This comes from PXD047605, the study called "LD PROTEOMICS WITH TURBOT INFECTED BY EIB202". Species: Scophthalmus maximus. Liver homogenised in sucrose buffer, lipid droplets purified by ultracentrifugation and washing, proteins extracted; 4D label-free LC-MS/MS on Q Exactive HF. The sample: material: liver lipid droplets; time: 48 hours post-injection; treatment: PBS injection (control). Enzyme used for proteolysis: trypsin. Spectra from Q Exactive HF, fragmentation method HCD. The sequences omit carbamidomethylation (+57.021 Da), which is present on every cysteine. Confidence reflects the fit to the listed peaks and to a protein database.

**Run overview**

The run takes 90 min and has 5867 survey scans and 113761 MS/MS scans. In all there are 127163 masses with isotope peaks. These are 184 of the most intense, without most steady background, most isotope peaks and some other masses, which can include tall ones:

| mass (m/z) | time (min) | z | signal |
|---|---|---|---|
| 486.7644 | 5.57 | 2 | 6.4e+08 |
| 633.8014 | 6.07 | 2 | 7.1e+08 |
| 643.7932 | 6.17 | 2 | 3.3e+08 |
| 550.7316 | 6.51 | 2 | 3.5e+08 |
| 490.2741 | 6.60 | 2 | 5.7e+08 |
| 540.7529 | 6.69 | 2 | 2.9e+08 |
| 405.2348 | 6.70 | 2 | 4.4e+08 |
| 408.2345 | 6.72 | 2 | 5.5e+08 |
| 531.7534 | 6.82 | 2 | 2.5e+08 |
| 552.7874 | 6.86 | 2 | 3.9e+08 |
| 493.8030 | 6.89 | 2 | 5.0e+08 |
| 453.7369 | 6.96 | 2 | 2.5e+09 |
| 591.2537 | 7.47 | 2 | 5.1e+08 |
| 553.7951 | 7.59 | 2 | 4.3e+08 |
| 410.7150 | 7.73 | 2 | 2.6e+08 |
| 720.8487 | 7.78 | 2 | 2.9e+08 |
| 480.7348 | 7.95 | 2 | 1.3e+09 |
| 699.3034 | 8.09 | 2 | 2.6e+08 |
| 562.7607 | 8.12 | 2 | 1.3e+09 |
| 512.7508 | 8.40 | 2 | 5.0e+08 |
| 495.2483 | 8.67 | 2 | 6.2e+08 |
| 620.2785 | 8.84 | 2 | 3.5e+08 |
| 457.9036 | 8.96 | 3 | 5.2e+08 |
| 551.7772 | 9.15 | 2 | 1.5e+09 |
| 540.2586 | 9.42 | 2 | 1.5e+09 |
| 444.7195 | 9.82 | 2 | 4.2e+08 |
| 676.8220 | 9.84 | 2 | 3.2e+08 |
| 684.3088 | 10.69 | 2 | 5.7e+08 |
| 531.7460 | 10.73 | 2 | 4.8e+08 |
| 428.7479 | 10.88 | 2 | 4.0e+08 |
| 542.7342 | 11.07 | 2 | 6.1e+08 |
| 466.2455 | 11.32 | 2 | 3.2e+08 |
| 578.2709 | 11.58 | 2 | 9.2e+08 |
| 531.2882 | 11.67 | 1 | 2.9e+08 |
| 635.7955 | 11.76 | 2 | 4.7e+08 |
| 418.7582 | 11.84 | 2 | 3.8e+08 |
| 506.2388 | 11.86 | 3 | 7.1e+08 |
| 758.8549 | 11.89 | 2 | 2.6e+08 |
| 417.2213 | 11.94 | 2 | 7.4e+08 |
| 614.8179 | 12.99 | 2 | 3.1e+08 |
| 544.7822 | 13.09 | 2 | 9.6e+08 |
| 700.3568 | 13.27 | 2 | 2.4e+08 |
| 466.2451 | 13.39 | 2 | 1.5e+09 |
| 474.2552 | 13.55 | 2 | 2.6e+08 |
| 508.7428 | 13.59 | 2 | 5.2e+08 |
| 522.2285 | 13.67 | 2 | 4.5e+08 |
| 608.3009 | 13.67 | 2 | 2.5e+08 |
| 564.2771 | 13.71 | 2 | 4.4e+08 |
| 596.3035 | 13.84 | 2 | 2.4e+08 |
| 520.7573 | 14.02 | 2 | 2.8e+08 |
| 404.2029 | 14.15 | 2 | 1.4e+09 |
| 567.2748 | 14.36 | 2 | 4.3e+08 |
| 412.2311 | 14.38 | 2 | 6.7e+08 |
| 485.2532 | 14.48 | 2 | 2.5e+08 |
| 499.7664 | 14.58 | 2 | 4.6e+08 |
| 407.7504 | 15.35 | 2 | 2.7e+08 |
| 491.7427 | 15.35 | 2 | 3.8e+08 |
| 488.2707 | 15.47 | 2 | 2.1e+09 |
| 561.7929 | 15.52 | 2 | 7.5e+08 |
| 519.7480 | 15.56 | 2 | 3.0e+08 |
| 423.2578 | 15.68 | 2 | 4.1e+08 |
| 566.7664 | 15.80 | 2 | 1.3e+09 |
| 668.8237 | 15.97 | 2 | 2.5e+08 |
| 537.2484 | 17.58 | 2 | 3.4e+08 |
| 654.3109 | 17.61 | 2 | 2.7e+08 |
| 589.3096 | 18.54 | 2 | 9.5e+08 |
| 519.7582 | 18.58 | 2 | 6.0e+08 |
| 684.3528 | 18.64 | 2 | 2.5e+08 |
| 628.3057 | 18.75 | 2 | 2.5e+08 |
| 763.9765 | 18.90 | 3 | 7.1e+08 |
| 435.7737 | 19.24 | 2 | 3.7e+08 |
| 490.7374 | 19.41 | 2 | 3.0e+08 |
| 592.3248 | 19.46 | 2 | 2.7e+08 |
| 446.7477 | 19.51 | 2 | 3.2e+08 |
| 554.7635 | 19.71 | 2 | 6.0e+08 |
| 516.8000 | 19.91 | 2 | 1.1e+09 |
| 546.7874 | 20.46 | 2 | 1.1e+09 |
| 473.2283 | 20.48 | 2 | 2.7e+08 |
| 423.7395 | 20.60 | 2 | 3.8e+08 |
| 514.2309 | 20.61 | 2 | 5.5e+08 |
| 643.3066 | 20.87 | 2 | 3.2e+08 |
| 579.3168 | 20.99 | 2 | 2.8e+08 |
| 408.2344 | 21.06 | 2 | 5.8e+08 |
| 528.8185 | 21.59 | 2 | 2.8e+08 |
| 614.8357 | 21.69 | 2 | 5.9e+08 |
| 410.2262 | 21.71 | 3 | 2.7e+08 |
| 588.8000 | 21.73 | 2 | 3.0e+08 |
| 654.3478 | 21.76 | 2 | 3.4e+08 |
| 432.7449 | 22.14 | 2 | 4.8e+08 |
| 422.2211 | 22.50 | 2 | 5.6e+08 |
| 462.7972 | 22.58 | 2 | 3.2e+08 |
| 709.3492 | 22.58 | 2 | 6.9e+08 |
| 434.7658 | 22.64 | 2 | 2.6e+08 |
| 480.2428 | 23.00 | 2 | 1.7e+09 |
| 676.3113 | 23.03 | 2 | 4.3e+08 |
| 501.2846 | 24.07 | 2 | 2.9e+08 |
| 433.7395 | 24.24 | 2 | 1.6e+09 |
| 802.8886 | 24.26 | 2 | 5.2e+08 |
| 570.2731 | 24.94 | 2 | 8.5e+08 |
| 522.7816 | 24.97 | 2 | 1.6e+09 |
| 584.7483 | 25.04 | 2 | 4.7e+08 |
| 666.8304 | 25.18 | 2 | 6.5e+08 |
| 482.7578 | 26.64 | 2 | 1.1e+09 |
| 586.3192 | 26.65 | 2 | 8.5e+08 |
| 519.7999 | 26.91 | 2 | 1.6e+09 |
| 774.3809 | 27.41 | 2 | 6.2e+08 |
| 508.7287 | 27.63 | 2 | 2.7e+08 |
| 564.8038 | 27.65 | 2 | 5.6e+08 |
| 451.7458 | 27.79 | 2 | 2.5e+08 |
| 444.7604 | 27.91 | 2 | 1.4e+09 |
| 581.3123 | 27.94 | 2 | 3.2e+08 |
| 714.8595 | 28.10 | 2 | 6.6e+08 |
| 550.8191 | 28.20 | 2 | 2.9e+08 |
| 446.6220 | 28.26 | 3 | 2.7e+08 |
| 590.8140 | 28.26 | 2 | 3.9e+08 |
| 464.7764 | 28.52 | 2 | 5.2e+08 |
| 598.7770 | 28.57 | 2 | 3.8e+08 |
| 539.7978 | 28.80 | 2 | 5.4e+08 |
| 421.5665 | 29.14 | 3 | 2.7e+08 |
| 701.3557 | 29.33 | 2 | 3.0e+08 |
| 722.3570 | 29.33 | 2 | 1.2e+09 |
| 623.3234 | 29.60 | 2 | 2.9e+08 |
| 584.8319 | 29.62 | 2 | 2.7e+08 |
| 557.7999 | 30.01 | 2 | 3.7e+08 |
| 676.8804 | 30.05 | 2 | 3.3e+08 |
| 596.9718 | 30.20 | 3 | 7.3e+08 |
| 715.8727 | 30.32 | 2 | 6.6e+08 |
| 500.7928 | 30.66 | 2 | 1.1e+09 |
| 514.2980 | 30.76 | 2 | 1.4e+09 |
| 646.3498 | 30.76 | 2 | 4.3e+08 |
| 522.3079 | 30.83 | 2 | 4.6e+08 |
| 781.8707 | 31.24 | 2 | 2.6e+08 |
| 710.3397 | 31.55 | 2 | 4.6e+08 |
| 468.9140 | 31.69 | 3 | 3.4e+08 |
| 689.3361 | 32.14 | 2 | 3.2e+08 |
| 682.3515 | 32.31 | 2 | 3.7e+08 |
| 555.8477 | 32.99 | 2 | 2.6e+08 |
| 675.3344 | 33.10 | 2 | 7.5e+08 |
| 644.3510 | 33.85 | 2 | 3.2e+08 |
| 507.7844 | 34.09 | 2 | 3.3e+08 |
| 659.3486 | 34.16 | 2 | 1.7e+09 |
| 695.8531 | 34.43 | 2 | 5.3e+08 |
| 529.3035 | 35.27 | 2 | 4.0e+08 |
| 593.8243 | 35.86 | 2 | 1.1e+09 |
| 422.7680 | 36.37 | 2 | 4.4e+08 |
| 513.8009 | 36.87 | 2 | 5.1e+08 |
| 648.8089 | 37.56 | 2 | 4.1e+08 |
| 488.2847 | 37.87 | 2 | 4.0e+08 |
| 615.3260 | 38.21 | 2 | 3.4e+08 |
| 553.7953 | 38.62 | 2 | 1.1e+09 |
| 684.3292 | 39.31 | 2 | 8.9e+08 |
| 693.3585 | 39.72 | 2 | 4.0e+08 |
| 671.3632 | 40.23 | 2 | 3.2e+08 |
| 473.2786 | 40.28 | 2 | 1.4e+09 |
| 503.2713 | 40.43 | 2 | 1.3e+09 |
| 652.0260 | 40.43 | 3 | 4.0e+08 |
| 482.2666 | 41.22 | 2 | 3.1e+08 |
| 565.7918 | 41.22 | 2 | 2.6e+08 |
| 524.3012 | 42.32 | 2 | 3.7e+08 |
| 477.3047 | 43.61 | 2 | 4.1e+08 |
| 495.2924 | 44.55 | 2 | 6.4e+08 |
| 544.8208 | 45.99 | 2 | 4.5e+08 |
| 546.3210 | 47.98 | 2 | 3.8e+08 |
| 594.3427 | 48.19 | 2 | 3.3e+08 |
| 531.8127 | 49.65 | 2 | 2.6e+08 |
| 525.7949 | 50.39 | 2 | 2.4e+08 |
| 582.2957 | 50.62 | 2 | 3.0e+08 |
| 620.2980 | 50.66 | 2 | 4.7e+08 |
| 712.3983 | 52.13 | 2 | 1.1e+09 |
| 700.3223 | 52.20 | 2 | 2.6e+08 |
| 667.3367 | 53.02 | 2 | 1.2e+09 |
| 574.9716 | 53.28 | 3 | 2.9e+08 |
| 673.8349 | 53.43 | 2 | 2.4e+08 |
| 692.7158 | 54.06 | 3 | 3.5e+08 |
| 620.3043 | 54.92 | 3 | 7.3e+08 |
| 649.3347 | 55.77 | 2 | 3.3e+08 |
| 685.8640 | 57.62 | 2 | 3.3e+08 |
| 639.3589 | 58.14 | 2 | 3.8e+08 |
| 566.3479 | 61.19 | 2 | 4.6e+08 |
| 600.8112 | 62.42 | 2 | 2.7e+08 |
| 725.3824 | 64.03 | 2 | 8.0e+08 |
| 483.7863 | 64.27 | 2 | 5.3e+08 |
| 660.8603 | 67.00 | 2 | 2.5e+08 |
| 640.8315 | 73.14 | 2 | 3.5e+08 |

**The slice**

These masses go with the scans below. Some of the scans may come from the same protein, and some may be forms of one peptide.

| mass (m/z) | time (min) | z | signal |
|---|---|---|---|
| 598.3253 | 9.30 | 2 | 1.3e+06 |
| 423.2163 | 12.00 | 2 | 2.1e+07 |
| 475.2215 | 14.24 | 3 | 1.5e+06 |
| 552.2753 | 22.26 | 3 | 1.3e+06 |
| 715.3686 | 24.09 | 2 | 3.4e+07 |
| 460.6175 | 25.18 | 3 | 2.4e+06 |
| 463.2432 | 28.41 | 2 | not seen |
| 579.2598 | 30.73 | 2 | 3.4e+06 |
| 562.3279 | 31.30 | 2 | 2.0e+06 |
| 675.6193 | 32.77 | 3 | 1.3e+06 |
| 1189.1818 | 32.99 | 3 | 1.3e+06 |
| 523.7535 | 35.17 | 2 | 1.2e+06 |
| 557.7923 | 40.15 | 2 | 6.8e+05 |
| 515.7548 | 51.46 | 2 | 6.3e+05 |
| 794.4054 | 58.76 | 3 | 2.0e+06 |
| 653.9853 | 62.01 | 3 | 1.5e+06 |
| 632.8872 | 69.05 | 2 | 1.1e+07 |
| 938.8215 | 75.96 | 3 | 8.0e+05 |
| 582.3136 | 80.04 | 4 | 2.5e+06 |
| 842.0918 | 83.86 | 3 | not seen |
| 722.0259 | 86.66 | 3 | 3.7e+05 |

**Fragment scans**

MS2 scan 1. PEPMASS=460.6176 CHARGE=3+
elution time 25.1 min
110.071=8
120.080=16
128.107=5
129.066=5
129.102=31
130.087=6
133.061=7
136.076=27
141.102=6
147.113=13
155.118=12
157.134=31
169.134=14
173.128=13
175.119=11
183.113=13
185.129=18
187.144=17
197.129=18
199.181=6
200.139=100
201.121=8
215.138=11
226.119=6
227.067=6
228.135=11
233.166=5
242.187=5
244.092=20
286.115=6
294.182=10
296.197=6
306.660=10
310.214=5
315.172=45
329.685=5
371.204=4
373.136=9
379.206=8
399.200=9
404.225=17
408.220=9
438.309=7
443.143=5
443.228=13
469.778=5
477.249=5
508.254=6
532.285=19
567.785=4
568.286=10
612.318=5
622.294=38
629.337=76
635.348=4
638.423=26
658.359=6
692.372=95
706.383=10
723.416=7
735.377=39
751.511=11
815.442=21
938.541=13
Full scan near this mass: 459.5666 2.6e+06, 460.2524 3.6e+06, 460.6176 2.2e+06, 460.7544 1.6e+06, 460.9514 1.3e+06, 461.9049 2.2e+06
Annotated peaks:
173.128  a2
175.119  y1
183.113  b2-H2O
201.121  b2
296.197  b3-H2O
306.660  y5-NH3++
310.214  int(PVL)
315.172  y5++
404.225  y3
438.309  int(LKPV)
469.778  y8++
532.285  y4
629.337  y5
638.423  b6
751.511  b7
938.541  y8
Proposed peptide: VTLKPVLPQTQR
Confidence in the match: 99%
From: Acyl-coenzyme A thioesterase 11 (F2P81_001127, A0A6A4TWF8)

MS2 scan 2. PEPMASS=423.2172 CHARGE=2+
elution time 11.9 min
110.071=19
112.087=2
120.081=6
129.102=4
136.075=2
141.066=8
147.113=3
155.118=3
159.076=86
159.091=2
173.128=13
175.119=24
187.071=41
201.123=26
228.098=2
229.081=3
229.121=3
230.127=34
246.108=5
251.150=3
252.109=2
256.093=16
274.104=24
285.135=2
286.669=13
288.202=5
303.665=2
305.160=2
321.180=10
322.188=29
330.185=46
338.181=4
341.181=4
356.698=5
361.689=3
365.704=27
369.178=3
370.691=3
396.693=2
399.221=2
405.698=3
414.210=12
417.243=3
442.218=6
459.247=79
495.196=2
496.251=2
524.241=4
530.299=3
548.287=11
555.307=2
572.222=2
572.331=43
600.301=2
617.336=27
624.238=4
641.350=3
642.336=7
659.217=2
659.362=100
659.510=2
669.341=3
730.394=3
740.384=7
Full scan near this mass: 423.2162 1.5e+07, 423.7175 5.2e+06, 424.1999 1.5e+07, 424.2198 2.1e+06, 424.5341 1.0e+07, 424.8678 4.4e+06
Annotated peaks:
110.071  H immonium
112.087  R-NH3 immonium
120.081  F immonium
159.076  a2
173.128  int(SL-CO)
175.119  y1
187.071  b2
201.123  int(SL)
246.108  a3
251.150  int(LH)
256.093  b3-H2O
274.104  b3
285.135  int(HF)
286.669  y4++
305.160  y2-NH3
321.180  y5-H2O++
322.188  y2
330.185  y5++
338.181  int(SLH)
356.698  y6-H2O++
365.704  y6++
369.178  b4-H2O
414.210  precursor-H2O++
442.218  y3-NH3
459.247  y3
496.251  a5
524.241  b5
555.307  y4-NH3
572.331  y4
641.350  y5-H2O
642.336  y5-NH3
659.362  y5
730.394  y6
Proposed peptide: DASLHFR
Confidence in the match: 99%
From: Peroxisomal membrane protein 2 (pxmp2, A0A8D3DS83)

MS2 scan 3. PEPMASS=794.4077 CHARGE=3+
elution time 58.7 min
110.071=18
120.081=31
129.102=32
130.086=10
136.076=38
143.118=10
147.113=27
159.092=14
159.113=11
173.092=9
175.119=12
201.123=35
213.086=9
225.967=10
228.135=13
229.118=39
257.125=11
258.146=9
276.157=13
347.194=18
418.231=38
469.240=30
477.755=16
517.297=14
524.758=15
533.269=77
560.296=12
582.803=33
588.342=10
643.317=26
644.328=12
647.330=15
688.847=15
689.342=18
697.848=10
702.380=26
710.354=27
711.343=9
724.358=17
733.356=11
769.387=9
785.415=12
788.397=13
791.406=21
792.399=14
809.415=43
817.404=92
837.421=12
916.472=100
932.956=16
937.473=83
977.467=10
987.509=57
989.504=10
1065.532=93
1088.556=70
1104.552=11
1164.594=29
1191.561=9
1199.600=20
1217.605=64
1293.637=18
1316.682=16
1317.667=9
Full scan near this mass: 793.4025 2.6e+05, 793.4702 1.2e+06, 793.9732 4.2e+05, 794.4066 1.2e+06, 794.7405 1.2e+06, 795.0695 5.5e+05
Annotated peaks:
110.071  H immonium
129.102  y1-H2O
130.086  y1-NH3
147.113  y1
173.092  int(TA)
201.123  a2
228.135  int(VQ)
229.118  b2
257.125  int(QQ)
258.146  y2-H2O
276.157  y2
347.194  y3
418.231  y4
469.240  b9++
517.297  y5
524.758  b10-NH3++
533.269  b10++
582.803  b11++
588.342  y6
647.330  b12++
688.847  b13-H2O++
689.342  b13-NH3++
697.848  b13++
702.380  y7
710.354  b7
724.358  b14-H2O++
788.397  precursor-H2O+++
791.406  b8-H2O
809.415  b8
817.404  y8
916.472  y9
932.956  b18++
937.473  b9
987.509  y10
1065.532  b10
1088.556  y11
1164.594  b11
1199.600  y12-H2O
1217.605  y12
1293.637  b12
1316.682  y13
Proposed peptide: DLLSHGSVQQVETAVDNAVAAEK
Confidence in the match: 90%
From: Acyl-coenzyme A thioesterase 11 (F2P81_001127, A0A6A4TWF8)

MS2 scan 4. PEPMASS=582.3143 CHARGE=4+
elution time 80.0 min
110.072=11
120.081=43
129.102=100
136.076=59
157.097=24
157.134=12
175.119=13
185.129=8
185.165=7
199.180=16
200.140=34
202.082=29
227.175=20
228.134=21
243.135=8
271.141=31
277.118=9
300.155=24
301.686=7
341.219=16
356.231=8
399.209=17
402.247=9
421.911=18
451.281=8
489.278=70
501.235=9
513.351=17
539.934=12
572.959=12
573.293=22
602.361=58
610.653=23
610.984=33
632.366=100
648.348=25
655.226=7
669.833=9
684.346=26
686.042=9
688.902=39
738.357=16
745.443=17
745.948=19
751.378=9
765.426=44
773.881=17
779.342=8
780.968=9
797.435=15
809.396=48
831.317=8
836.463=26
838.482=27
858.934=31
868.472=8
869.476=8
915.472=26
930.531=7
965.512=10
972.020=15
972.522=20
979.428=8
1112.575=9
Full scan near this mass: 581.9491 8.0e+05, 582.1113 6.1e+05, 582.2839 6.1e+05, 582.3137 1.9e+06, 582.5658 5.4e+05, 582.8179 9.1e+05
Annotated peaks:
110.072  H immonium
120.081  F immonium
129.102  a2
157.097  b2
157.134  int(AL-CO)
175.119  y1
185.129  int(AL)
199.180  int(LL-CO)
200.140  int(NL-CO)
227.175  int(LL)
228.134  int(NL)
271.141  b3
277.118  int(EF)
341.219  int(NLL)
399.209  y3
539.934  y15+++
572.959  y16+++
573.293  y16+++ M+1
610.653  y17+++
610.984  y17+++ M+1
648.348  y18+++
669.833  y12++
684.346  y6
686.042  y19+++
738.357  y13++
765.426  b15++
773.881  y14++
797.435  y7
809.396  y15++
858.934  y16++
868.472  y8
869.476  y8 M+1
915.472  y17++
972.020  y18++
972.522  y18++ M+1
Proposed peptide: GVNLLLVAAHEFGHALGLDHSR
Confidence in the match: 99%
From: Putative collagenase 3-like (LOC118299769, A0A2U9B609)
Likely co-fragmented peptide: SNIDAMFEAYISNLR/3 at m/z 581.95, with b2 202.082, y3 402.247, y4 489.278, b5 501.235, y5 602.361, b7 779.342, y7 836.463, y8 965.512, y9 1112.575

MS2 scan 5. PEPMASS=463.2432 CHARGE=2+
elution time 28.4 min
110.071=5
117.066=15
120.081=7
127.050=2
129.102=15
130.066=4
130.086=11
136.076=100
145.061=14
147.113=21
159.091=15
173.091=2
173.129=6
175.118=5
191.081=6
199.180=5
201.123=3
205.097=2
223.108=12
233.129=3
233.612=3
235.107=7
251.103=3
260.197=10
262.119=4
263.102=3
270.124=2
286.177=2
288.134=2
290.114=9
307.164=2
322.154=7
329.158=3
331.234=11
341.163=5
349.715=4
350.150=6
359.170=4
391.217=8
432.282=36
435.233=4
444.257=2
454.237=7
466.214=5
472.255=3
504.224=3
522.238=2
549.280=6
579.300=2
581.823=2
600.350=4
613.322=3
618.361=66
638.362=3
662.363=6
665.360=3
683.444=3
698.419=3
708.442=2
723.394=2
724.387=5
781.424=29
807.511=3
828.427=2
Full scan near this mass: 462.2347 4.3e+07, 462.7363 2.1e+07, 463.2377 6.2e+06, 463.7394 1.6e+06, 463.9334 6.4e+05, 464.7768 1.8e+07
Annotated peaks:
117.066  a2
127.050  b2-H2O
129.102  y1-H2O
130.086  y1-NH3
136.076  Y immonium
145.061  b2
147.113  y1
159.091  W immonium
173.091  int(TA)
223.108  int(SY-CO)
251.103  int(SY)
260.197  y2
270.124  int(WT-H2O)
286.177  int(TAL)
288.134  int(WT)
290.114  b3-H2O
322.154  int(YW-CO)
331.234  y3
341.163  int(WTA-H2O)
350.150  int(YW)
359.170  int(WTA)
391.217  y6++
432.282  y4
454.237  precursor-H2O++
472.255  int(WTAL)
522.238  int(YWTA)
600.350  y5-H2O
618.361  y5
781.424  y6
Proposed peptide: GSYWTALK
Confidence in the match: 99%
From: Peroxisomal membrane protein 2 (pxmp2, A0A8D3DS83)

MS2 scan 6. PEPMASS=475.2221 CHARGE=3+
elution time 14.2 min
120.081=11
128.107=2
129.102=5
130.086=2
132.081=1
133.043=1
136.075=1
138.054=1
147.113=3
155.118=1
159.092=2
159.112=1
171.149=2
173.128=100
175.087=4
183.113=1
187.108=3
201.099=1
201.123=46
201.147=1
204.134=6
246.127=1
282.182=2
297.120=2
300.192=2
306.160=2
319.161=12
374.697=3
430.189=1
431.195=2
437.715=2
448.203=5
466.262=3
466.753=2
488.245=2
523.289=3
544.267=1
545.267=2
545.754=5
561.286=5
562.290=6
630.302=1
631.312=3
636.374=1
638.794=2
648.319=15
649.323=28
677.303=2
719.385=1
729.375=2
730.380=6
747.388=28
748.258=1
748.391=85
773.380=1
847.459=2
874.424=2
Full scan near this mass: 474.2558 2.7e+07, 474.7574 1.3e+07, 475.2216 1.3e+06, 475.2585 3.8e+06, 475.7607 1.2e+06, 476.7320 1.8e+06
Annotated peaks:
120.081  F immonium
129.102  y1-H2O
130.086  y1-NH3
147.113  y1
159.092  W immonium
306.160  a2
437.715  y7++
488.245  y8++
545.754  y9++
638.794  y10++
773.380  y6
874.424  y7
Proposed peptide: FWDTTEERPDK
Confidence in the match: 90%
From: Acyl-coenzyme A thioesterase 11 (F2P81_001127, A0A6A4TWF8)

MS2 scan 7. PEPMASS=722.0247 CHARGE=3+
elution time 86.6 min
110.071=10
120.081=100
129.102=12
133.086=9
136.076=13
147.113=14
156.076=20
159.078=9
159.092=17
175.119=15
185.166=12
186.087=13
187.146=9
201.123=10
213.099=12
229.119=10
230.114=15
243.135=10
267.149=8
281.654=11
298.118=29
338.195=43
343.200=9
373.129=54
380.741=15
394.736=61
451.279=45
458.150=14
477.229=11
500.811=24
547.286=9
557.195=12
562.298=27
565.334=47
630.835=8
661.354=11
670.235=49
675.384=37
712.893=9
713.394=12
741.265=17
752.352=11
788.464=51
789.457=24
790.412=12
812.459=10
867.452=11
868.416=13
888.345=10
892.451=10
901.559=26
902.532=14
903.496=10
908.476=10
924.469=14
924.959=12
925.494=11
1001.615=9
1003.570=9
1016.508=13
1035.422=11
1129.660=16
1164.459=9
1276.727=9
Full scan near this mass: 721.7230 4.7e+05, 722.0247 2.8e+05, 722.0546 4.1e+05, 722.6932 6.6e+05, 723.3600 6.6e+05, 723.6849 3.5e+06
Annotated peaks: no assignments
Proposed peptide: unassigned

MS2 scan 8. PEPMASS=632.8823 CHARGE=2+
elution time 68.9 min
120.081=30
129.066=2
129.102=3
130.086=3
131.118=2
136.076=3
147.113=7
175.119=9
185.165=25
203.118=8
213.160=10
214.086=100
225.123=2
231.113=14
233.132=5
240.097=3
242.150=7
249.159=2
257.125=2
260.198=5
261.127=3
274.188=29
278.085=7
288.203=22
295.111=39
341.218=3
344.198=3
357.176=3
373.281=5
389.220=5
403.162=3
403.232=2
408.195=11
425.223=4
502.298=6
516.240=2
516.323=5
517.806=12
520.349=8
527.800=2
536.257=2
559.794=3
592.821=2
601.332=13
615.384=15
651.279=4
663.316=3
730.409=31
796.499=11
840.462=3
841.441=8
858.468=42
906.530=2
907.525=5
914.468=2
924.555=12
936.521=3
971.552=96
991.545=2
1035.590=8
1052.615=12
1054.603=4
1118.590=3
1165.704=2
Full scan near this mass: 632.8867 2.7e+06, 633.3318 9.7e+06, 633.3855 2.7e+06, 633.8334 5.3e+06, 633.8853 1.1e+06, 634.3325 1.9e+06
Annotated peaks:
120.081  F immonium
129.102  y1-H2O
130.086  y1-NH3
136.076  Y immonium
147.113  y1
185.165  a2
213.160  b2
260.198  y2
341.218  b3
373.281  y3
520.349  y4
796.499  y6
907.525  y7-NH3
924.555  y7
1035.590  y8-NH3
1052.615  y8
1165.704  y9
Proposed peptide: VLQQYLFLLK
Confidence in the match: 90%
From: Peroxisomal membrane protein 2 (pxmp2, A0A8D3DS83)

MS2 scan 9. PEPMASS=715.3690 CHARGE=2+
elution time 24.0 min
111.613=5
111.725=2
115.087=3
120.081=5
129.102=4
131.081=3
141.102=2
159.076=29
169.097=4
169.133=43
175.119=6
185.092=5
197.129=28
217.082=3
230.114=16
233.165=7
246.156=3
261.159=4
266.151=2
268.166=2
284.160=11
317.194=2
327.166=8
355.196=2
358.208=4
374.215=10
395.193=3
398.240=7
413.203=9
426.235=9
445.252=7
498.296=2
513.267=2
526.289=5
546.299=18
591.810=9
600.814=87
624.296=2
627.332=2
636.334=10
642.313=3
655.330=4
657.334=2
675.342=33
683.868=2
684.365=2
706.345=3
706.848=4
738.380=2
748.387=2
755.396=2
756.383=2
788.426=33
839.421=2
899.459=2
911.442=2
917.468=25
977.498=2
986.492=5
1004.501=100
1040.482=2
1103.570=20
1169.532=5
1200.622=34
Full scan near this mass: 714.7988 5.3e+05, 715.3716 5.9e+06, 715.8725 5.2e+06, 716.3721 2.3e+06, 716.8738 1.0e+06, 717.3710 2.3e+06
Annotated peaks:
131.081  a2
141.102  int(AP-CO)
159.076  b2
169.097  int(AP)
169.133  int(PV-CO)
175.119  y1
197.129  int(PV)
217.082  int(SE)
230.114  b3
246.156  y2
266.151  int(PVS-H2O)
268.166  int(APV)
284.160  int(PVS)
317.194  y3
327.166  b4
355.196  int(APVS)
374.215  y4
398.240  a5
413.203  int(PVSE)
426.235  b5
445.252  y5
513.267  b6
526.289  int(PVSEL)
546.299  y6
591.810  y12-H2O++
600.814  y12++
624.296  b7-H2O
627.332  y13-H2O++
636.334  y13++
642.313  b7
655.330  int(PVSELE)
657.334  y7-H2O
675.342  y7
706.848  precursor-NH3++
755.396  b8
788.426  y8
899.459  y9-H2O
917.468  y9
986.492  y10-H2O
1004.501  y10
1103.570  y11
1200.622  y12
Proposed peptide: TGAPVSELETAGAAR
Confidence in the match: 99%
From: Peroxisomal membrane protein 2 (pxmp2, A0A8D3DS83)
Likely co-fragmented peptide: FLEEYTSTTPNK/2 at m/z 715.34, with b2 261.159, y3 358.208, y7 748.387, y8 911.442, b10 1169.532

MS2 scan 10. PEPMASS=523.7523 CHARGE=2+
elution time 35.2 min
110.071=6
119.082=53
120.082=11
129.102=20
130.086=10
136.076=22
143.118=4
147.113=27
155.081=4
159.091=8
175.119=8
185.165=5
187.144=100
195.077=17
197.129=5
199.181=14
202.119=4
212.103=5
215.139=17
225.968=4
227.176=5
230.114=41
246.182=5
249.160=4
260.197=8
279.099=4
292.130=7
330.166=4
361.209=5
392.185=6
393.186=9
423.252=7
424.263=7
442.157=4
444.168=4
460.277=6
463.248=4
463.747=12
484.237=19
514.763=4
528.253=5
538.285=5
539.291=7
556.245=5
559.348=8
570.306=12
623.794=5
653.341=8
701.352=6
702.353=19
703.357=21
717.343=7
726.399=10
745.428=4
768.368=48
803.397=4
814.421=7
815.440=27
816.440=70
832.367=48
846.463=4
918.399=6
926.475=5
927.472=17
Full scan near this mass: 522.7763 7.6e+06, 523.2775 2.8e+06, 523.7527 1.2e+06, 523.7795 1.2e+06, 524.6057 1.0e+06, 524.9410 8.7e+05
Annotated peaks:
120.082  F immonium
175.119  y1
187.144  a2
197.129  b2-H2O
215.139  b2
330.166  b3
570.306  y4
653.341  y5-CH4SO
717.343  y5
768.368  y6-CH4SO
832.367  y6
Proposed peptide: TIDM(+15.99)FTFR
Confidence in the match: 95%
From: Acyl-coenzyme A thioesterase 11 (F2P81_001127, A0A6A4TWF8)
Likely co-fragmented peptide: EATWVVDVK/2 at m/z 523.78, with y1 147.113, y2 246.182, y3 361.209, y4 460.277, y5 559.348, y6 745.428

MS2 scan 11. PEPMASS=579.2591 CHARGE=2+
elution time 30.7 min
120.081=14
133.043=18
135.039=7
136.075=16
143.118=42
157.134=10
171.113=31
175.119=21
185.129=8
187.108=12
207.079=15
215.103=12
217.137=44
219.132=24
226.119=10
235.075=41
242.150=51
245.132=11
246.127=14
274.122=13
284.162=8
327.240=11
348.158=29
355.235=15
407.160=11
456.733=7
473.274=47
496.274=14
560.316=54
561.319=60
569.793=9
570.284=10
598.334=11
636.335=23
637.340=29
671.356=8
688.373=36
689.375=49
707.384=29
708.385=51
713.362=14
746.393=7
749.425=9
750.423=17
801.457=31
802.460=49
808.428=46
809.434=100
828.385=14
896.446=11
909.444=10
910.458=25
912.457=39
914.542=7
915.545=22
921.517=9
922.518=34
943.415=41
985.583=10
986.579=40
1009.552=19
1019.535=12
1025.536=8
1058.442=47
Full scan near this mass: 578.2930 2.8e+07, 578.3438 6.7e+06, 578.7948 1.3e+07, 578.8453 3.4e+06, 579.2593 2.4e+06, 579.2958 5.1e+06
Annotated peaks:
120.081  F immonium
136.075  Y immonium
175.119  y1
187.108  a2
215.103  b2
598.334  y4
713.362  y5
828.385  y6
943.415  y7
1058.442  y8
Proposed peptide: VDDDDFLYR
Confidence in the match: 90%
From: Acyl-coenzyme A thioesterase 11 (F2P81_001127, A0A6A4TWF8)
Likely co-fragmented peptide: AVALLQGQSIR/2 at m/z 578.34, with b2 171.113, b3 242.150, b4 355.235, y5 560.316, y6 688.373, y7 801.457, y8 914.542, y9 985.583

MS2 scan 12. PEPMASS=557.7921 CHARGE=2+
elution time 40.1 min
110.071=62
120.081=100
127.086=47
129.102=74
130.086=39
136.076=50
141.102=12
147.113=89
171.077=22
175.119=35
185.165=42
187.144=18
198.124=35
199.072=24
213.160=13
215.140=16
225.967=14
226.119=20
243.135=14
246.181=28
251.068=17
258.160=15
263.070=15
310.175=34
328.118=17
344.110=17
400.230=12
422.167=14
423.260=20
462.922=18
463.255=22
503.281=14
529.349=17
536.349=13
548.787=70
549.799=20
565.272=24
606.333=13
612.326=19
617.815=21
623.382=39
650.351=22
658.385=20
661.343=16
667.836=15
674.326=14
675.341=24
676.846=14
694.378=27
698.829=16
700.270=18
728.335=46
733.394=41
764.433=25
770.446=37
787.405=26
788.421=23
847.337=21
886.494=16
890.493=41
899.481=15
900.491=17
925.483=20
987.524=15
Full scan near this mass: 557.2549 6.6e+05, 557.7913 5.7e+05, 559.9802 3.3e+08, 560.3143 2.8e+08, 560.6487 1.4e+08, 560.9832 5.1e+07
Annotated peaks:
120.081  F immonium
129.102  y1-H2O
130.086  y1-NH3
136.076  Y immonium
147.113  y1
199.072  b2-NH3
310.175  y2
328.118  b3-NH3
423.260  y3
536.349  y4
548.787  precursor-H2O++
623.382  y5
770.446  y6
787.405  b7-H2O
899.481  y7
Proposed peptide: QSEFSLLYK
Confidence in the match: 99%
From: Putative collagenase 3-like (LOC118299769, A0A2U9B609)

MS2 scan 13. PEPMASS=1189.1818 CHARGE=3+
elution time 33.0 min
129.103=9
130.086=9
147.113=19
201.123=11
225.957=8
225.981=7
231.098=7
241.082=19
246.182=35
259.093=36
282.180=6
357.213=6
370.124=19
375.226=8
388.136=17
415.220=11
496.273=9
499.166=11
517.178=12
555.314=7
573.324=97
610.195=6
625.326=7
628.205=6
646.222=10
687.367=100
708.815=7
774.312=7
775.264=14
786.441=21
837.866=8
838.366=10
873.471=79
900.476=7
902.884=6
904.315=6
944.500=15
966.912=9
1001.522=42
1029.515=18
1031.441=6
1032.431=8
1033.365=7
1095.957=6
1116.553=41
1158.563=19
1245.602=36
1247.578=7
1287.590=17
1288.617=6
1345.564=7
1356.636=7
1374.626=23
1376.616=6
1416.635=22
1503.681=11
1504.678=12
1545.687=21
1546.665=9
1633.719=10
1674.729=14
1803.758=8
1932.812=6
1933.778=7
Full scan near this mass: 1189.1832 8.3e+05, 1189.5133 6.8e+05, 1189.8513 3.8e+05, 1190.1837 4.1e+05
Annotated peaks:
129.103  y1-H2O
130.086  y1-NH3
147.113  y1
201.123  b2
231.098  int(TE)
241.082  int(EE-H2O)
246.182  y2
259.093  int(EE)
282.180  b3-H2O
357.213  y3-H2O
370.124  int(EEE-H2O)
375.226  y3
388.136  int(EEE)
415.220  b4
496.273  b5-H2O
517.178  int(EEEE)
555.314  y5-H2O
573.324  y5
625.326  b6-H2O
687.367  y6
708.815  b12++
786.441  y7
837.866  b14++
838.366  b14++ M+1
873.471  y8
900.476  b8
944.500  y9
966.912  b16++
1001.522  y10
1029.515  b9
1031.441  b17++
1095.957  b18++
1116.553  y11
1158.563  b10
1245.602  y12
1287.590  b11
1356.636  y13-H2O
1374.626  y13
1416.635  b12
1503.681  y14
1504.678  y14 M+1
1545.687  b13
1674.729  b14
1803.758  b15
1932.812  b16
Proposed peptide: VTVDVEKEEEEEEEEEEEEEDGASVNPTEVK isolated at M+1
Confidence in the match: 99%
From: Acyl-coenzyme A thioesterase 11 (F2P81_001127, A0A6A4TWF8)

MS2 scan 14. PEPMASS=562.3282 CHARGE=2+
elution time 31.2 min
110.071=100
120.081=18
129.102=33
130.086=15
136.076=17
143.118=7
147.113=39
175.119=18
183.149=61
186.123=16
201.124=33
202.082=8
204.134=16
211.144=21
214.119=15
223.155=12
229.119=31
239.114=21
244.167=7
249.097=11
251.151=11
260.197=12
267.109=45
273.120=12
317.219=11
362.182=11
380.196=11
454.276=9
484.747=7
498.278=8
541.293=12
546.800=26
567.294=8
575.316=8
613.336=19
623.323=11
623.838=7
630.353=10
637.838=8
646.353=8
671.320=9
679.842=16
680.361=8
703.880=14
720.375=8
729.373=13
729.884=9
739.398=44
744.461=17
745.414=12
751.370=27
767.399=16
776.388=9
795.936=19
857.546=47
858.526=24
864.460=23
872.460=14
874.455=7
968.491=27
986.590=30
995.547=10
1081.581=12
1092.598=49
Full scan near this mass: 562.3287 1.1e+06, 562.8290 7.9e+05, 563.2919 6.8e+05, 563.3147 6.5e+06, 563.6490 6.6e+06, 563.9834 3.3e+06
Annotated peaks:
110.071  H immonium
129.102  y1-H2O
130.086  y1-NH3
147.113  y1
239.114  a2
249.097  b2-H2O
260.197  y2
267.109  b2
362.182  b3-H2O
380.196  b3
623.323  b6
744.461  y7
751.370  b7
857.546  y8
864.460  b8
986.590  y9
Proposed peptide: HELSVGQLLK
Confidence in the match: 99%
From: Acyl-coenzyme A thioesterase 11 (F2P81_001127, A0A6A4TWF8)

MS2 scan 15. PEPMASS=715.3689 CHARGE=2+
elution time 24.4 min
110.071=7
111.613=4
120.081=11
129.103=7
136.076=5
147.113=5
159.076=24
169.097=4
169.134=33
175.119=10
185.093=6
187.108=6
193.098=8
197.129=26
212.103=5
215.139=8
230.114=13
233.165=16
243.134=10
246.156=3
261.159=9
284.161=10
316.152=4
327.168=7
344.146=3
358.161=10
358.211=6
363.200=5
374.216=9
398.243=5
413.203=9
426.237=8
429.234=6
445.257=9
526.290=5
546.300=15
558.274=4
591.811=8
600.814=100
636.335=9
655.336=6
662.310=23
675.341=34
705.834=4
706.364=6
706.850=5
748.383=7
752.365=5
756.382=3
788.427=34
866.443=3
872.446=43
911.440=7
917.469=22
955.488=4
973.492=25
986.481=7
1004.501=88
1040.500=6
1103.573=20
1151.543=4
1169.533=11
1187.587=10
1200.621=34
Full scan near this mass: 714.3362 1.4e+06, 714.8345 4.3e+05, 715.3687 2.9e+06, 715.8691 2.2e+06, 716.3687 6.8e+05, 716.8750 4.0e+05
The same precursor as scan 9 and at about the same time. Recurring here: scan 9's y7, y8, y9, y10, y11, y12, y12++ and y13++.
Annotated peaks:
159.076  b2
169.097  int(AP)
169.134  int(PV-CO)
175.119  y1
187.108  int(VS)
197.129  int(PV)
212.103  b3-H2O
215.139  int(EL-CO)
230.114  b3
243.134  int(EL)
246.156  y2
284.161  int(PVS)
316.152  int(VSE)
327.168  b4
374.216  y4
398.243  a5
413.203  int(PVSE)
426.237  b5
429.234  int(VSEL)
445.257  y5
526.290  int(PVSEL)
546.300  y6
591.811  y12-H2O++
600.814  y12++
636.335  y13++
675.341  y7
706.364  precursor-H2O++
706.850  precursor-NH3++
788.427  y8
917.469  y9
986.481  y10-H2O
1004.501  y10
1103.573  y11
1200.621  y12
Proposed peptide: TGAPVSELETAGAAR
Confidence in the match: 99%
From: Peroxisomal membrane protein 2 (pxmp2, A0A8D3DS83)

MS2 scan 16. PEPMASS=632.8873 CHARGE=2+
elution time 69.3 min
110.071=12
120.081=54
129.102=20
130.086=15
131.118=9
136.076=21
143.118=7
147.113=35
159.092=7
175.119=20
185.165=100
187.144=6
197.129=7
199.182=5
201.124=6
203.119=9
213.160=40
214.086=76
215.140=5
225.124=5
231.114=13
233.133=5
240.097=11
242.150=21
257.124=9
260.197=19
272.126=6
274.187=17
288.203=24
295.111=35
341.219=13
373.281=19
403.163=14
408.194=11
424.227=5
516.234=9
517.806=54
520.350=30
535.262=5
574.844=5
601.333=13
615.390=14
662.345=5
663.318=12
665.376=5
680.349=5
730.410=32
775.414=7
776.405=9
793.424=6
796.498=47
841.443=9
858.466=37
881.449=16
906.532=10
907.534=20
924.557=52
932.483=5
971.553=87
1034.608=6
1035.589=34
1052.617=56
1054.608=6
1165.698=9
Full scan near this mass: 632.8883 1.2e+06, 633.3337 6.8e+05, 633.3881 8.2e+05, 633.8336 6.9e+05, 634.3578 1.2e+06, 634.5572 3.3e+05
The same precursor as scan 8 and at about the same time. Shared peaks include that scan's y1, y2, y3, y4, y6, y7, y8 and y9.
Annotated peaks:
120.081  F immonium
129.102  y1-H2O
130.086  y1-NH3
136.076  Y immonium
147.113  y1
185.165  a2
213.160  b2
242.150  int(LQ)
257.124  int(QQ)
260.197  y2
341.219  b3
373.281  y3
520.350  y4
574.844  y9-NH3++
796.498  y6
907.534  y7-NH3
924.557  y7
1035.589  y8-NH3
1052.617  y8
1165.698  y9
Proposed peptide: VLQQYLFLLK
Confidence in the match: 99%
From: Peroxisomal membrane protein 2 (pxmp2, A0A8D3DS83)

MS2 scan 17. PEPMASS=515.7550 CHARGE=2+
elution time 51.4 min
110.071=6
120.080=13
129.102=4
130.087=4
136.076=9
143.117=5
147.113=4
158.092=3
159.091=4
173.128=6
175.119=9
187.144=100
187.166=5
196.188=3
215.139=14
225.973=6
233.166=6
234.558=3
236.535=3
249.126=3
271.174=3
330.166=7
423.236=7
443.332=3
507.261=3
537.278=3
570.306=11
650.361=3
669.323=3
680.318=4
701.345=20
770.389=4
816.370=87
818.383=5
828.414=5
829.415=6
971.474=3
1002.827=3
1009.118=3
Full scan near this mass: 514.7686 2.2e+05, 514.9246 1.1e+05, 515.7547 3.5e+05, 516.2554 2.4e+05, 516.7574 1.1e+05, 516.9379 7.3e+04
Against scan 10, this peptide measures about 15.99 Da lighter. The peaks in common include that scan's b2, b3, y1 and y4. Moved by the same mass: scan 10's y5 to 701.345, y6 to 816.370.
Annotated peaks:
120.080  F immonium
158.092  y1-NH3
175.119  y1
187.144  a2
215.139  b2
249.126  int(FT)
330.166  b3
423.236  y3
570.306  y4
701.345  y5
816.370  y6
Proposed peptide: TIDMFTFR
Confidence in the match: 99%
From: Acyl-coenzyme A thioesterase 11 (F2P81_001127, A0A6A4TWF8)

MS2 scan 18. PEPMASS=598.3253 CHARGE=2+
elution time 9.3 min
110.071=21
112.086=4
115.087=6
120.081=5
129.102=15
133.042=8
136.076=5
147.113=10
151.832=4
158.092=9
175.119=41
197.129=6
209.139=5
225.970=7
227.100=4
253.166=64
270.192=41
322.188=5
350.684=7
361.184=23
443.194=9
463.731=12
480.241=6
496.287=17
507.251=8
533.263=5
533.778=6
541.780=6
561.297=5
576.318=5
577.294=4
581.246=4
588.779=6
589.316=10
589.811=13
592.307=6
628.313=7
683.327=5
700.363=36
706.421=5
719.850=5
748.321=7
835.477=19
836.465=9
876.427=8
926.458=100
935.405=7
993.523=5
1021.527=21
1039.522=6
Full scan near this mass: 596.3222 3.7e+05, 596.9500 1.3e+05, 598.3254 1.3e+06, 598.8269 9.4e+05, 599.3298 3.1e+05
Annotated peaks:
112.086  R-NH3 immonium
158.092  y1-NH3
175.119  y1
253.166  b2-NH3
270.192  b2
350.684  y6++
361.184  y3
463.731  y8++
496.287  b4
533.263  y9-NH3++
541.780  y9++
576.318  b5-NH3
589.316  precursor-H2O++
589.811  precursor-NH3++
683.327  y6-NH3
700.363  y6
706.421  b6
835.477  b7
926.458  y8
1021.527  b9
Proposed peptide: IRPEPLEGER
Confidence in the match: 99%
From: Acyl-coenzyme A thioesterase 11 (F2P81_001127, A0A6A4TWF8)

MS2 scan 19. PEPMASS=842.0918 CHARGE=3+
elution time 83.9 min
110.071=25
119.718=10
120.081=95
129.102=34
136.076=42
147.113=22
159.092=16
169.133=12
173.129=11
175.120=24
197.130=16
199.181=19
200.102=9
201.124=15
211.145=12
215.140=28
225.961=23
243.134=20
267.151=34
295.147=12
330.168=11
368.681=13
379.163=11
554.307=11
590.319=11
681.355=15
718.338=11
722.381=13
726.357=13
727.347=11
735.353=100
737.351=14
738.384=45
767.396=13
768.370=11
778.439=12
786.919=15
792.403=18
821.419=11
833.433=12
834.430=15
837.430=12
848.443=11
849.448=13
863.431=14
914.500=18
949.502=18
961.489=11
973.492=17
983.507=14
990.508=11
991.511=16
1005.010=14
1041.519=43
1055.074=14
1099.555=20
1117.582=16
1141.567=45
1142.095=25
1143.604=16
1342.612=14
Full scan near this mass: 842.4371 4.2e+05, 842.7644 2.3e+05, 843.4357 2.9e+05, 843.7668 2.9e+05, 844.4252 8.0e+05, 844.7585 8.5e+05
Annotated peaks: no assignments
Proposed peptide: unassigned

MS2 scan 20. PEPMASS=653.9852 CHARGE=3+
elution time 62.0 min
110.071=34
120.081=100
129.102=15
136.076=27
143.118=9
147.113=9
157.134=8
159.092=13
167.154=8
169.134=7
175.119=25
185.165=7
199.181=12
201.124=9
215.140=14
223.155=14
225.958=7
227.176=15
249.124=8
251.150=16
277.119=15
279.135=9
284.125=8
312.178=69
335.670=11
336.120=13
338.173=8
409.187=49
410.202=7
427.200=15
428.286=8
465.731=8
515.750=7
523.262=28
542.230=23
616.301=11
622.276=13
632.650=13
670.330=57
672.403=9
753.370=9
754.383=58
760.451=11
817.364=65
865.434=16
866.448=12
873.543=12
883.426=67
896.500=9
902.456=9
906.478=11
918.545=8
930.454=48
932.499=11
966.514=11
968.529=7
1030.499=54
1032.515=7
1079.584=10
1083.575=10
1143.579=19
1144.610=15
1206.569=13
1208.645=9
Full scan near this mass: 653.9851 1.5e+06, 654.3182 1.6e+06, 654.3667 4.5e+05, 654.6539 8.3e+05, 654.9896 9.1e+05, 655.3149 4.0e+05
Annotated peaks:
110.071  H immonium
120.081  F immonium
175.119  y1
223.155  a2
249.124  int(FE-CO)
251.150  b2
277.119  int(FE)
312.178  y2
335.670  b6++
409.187  b7++
427.200  y3
465.731  b8++
515.750  y8++
523.262  b5
542.230  y4
632.650  precursor-CH4SO+++
670.330  b6
753.370  b7-CH4SO
754.383  y6
817.364  b7
866.448  b8-CH4SO
883.426  y7
902.456  a8
930.454  b8
1030.499  y8
1143.579  y9
1206.569  b10
Proposed peptide: HINSAFM(+15.99)IFEVLDDHR
Confidence in the match: 99%
From: Acyl-coenzyme A thioesterase 11 (F2P81_001127, A0A6A4TWF8)

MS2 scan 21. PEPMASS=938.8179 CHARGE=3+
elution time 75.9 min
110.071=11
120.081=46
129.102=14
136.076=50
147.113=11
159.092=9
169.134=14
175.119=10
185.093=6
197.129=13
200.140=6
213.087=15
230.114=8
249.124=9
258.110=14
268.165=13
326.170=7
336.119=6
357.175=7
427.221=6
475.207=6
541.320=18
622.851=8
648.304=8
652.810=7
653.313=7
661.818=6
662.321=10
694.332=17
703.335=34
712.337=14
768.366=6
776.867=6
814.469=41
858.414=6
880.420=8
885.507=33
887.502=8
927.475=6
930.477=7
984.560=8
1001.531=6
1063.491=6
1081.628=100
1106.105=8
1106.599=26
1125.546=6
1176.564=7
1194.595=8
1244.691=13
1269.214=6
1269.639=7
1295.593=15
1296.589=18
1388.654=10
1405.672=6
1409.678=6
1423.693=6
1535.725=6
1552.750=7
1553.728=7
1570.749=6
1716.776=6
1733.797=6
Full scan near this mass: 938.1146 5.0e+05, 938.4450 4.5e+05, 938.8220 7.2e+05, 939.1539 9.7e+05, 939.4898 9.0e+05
Annotated peaks:
110.071  H immonium
120.081  F immonium
129.102  y1-H2O
136.076  Y immonium
147.113  y1
169.134  int(PV-CO)
197.129  int(PV)
230.114  a2
249.124  int(TF)
258.110  b2
268.165  int(PVA)
357.175  b3
427.221  int(PTID)
475.207  b9-H2O++
541.320  y10++
622.851  y11++
652.810  b12-H2O++
653.313  b12-NH3++
661.818  b12++
703.335  b13-H2O++
712.337  b13++
776.867  b14-H2O++
814.469  y7
858.414  b15-H2O++
885.507  y8
984.560  y9
1081.628  y10
1176.564  b11-NH3
1244.691  y11
1405.672  b13-H2O
1423.693  b13
1552.750  b14-H2O
1553.728  b14-NH3
1570.749  b14
1716.776  b15-NH3
1733.797  b15
Proposed peptide: QEVADTADHILETFYPVAPTIDLQK
Confidence in the match: 90%
From: Acyl-coenzyme A thioesterase 11 (F2P81_001127, A0A6A4TWF8)

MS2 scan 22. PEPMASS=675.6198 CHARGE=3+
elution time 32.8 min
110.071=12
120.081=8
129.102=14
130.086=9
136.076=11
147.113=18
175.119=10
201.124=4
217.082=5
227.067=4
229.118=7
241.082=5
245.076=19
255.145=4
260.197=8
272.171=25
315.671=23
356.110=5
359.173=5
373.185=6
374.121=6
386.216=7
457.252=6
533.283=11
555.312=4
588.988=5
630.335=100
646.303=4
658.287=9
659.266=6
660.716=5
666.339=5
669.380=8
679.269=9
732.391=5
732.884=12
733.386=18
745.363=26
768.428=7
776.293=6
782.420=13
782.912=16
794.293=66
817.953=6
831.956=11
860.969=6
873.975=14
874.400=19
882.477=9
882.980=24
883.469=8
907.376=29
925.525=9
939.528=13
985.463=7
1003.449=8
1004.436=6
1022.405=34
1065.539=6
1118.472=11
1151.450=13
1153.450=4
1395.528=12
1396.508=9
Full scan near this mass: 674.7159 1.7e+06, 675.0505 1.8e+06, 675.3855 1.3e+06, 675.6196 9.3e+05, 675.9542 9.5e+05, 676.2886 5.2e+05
Annotated peaks:
120.081  F immonium
136.076  Y immonium
175.119  y1
201.124  int(DI-CO)
217.082  int(DE-CO)
227.067  int(DE-H2O)
229.118  int(DI)
245.076  int(DE)
255.145  y2-NH3
272.171  y2
315.671  y5++
356.110  int(DEE-H2O)
359.173  int(PFN)
373.185  y6++
374.121  int(DEE)
386.216  y3
533.283  y4
630.335  y5
679.269  b5
745.363  y6
776.293  b6-H2O
794.293  b6
874.400  y7
907.376  b7
1003.449  y8
1022.405  b8
1118.472  y9
1151.450  b9
1395.528  b11
Proposed peptide: ERDYDDIDEEDPFNPR
Confidence in the match: 99%
From: Protein tweety homolog (TTYH2, A0A8D3A0A5)

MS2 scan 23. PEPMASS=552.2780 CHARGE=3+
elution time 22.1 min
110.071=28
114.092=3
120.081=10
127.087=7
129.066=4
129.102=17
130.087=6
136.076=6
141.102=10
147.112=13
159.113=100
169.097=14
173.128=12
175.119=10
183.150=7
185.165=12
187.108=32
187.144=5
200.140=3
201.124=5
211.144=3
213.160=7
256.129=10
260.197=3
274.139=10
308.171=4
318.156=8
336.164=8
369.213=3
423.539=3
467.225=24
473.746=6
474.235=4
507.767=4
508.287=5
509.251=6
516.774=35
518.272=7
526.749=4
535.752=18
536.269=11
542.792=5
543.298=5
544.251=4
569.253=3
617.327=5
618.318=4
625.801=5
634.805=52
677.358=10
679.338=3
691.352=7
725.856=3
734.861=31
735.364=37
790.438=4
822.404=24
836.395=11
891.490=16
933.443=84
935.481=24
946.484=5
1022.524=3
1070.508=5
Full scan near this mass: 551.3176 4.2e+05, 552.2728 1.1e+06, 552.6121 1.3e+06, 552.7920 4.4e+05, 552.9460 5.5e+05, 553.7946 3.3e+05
Annotated peaks:
110.071  H immonium
136.076  Y immonium
159.113  a2
169.097  b2-H2O
173.128  int(SL-CO)
175.119  y1
183.150  int(LP-CO)
187.108  b2
201.124  int(SL)
211.144  int(LP)
256.129  b3-H2O
274.139  b3
369.213  b4-H2O
467.225  y8++
509.251  y4
526.749  y9-H2O++
535.752  y9++
625.801  y11-H2O++
634.805  y11++
691.352  y12++
725.856  y13-H2O++
734.861  y13++
735.364  y13++ M+1
836.395  y7
933.443  y8
1070.508  y9
Proposed peptide: SVSLPTHPPTEGYNR
Confidence in the match: 99%
From: Acyl-coenzyme A thioesterase 11 (F2P81_001127, A0A6A4TWF8)

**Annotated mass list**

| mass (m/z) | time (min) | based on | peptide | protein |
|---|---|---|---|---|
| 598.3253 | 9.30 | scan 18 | IRPEPLEGER | Acyl-coenzyme A thioesterase 11 (A0A6A4TWF8) |
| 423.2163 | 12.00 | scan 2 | DASLHFR | pxmp2 |
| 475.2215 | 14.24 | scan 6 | FWDTTEERPDK | Acyl-coenzyme A thioesterase 11 (A0A6A4TWF8) |
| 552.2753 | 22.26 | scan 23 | SVSLPTHPPTEGYNR | Acyl-coenzyme A thioesterase 11 (A0A6A4TWF8) |
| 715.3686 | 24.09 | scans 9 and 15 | TGAPVSELETAGAAR | pxmp2 |
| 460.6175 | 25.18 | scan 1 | VTLKPVLPQTQR | Acyl-coenzyme A thioesterase 11 (A0A6A4TWF8) |
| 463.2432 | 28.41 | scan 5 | GSYWTALK | pxmp2 |
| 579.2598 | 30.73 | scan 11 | VDDDDFLYR | Acyl-coenzyme A thioesterase 11 (A0A6A4TWF8) |
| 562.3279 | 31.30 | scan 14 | HELSVGQLLK | Acyl-coenzyme A thioesterase 11 (A0A6A4TWF8) |
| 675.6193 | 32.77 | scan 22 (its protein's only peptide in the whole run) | ERDYDDIDEEDPFNPR | TTYH2 (rests on one peptide) |
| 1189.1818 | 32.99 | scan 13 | VTVDVEKEEEEEEEEEEEEEDGASVNPTEVK isolated at M+1 | Acyl-coenzyme A thioesterase 11 (A0A6A4TWF8) |
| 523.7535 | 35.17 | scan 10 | TIDM(+15.99)FTFR | Acyl-coenzyme A thioesterase 11 (A0A6A4TWF8) |
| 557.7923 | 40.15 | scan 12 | QSEFSLLYK | Putative collagenase 3-like (A0A2U9B609) |
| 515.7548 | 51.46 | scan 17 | TIDMFTFR | Acyl-coenzyme A thioesterase 11 (A0A6A4TWF8) |
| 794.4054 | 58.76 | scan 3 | DLLSHGSVQQVETAVDNAVAAEK | Acyl-coenzyme A thioesterase 11 (A0A6A4TWF8) |
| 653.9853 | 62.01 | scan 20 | HINSAFM(+15.99)IFEVLDDHR | Acyl-coenzyme A thioesterase 11 (A0A6A4TWF8) |
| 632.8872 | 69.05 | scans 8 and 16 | VLQQYLFLLK | pxmp2 |
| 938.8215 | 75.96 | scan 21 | QEVADTADHILETFYPVAPTIDLQK | Acyl-coenzyme A thioesterase 11 (A0A6A4TWF8) |
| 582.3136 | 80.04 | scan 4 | GVNLLLVAAHEFGHALGLDHSR | Putative collagenase 3-like (A0A2U9B609) |
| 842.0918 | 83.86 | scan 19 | unassigned | - |
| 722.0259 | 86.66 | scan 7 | unassigned | - |

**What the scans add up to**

- Scans 1, 3, 6, 10, 11, 13, 14, 17, 18, 20, 21 and 23: 11 peptides of Acyl-coenzyme A thioesterase 11 (F2P81_001127, A0A6A4TWF8). These scans cover residues 173-183, 253-277, 504-534, 548-557, 646-657, 681-703, 752-759, 799-814, 822-831, 949-957 and 1006-1020 of its 1114 residues.
- Scans 2, 5, 8, 9, 15 and 16: 4 peptides of Peroxisomal membrane protein 2 (pxmp2, A0A8D3DS83). These scans cover residues 10-26, 59-73 and 145-152 of its 362 residues.
- Scans 4 and 12: 2 peptides of Putative collagenase 3-like (LOC118299769, A0A2U9B609). These scans cover residues 212-233 and 474-482 of its 497 residues.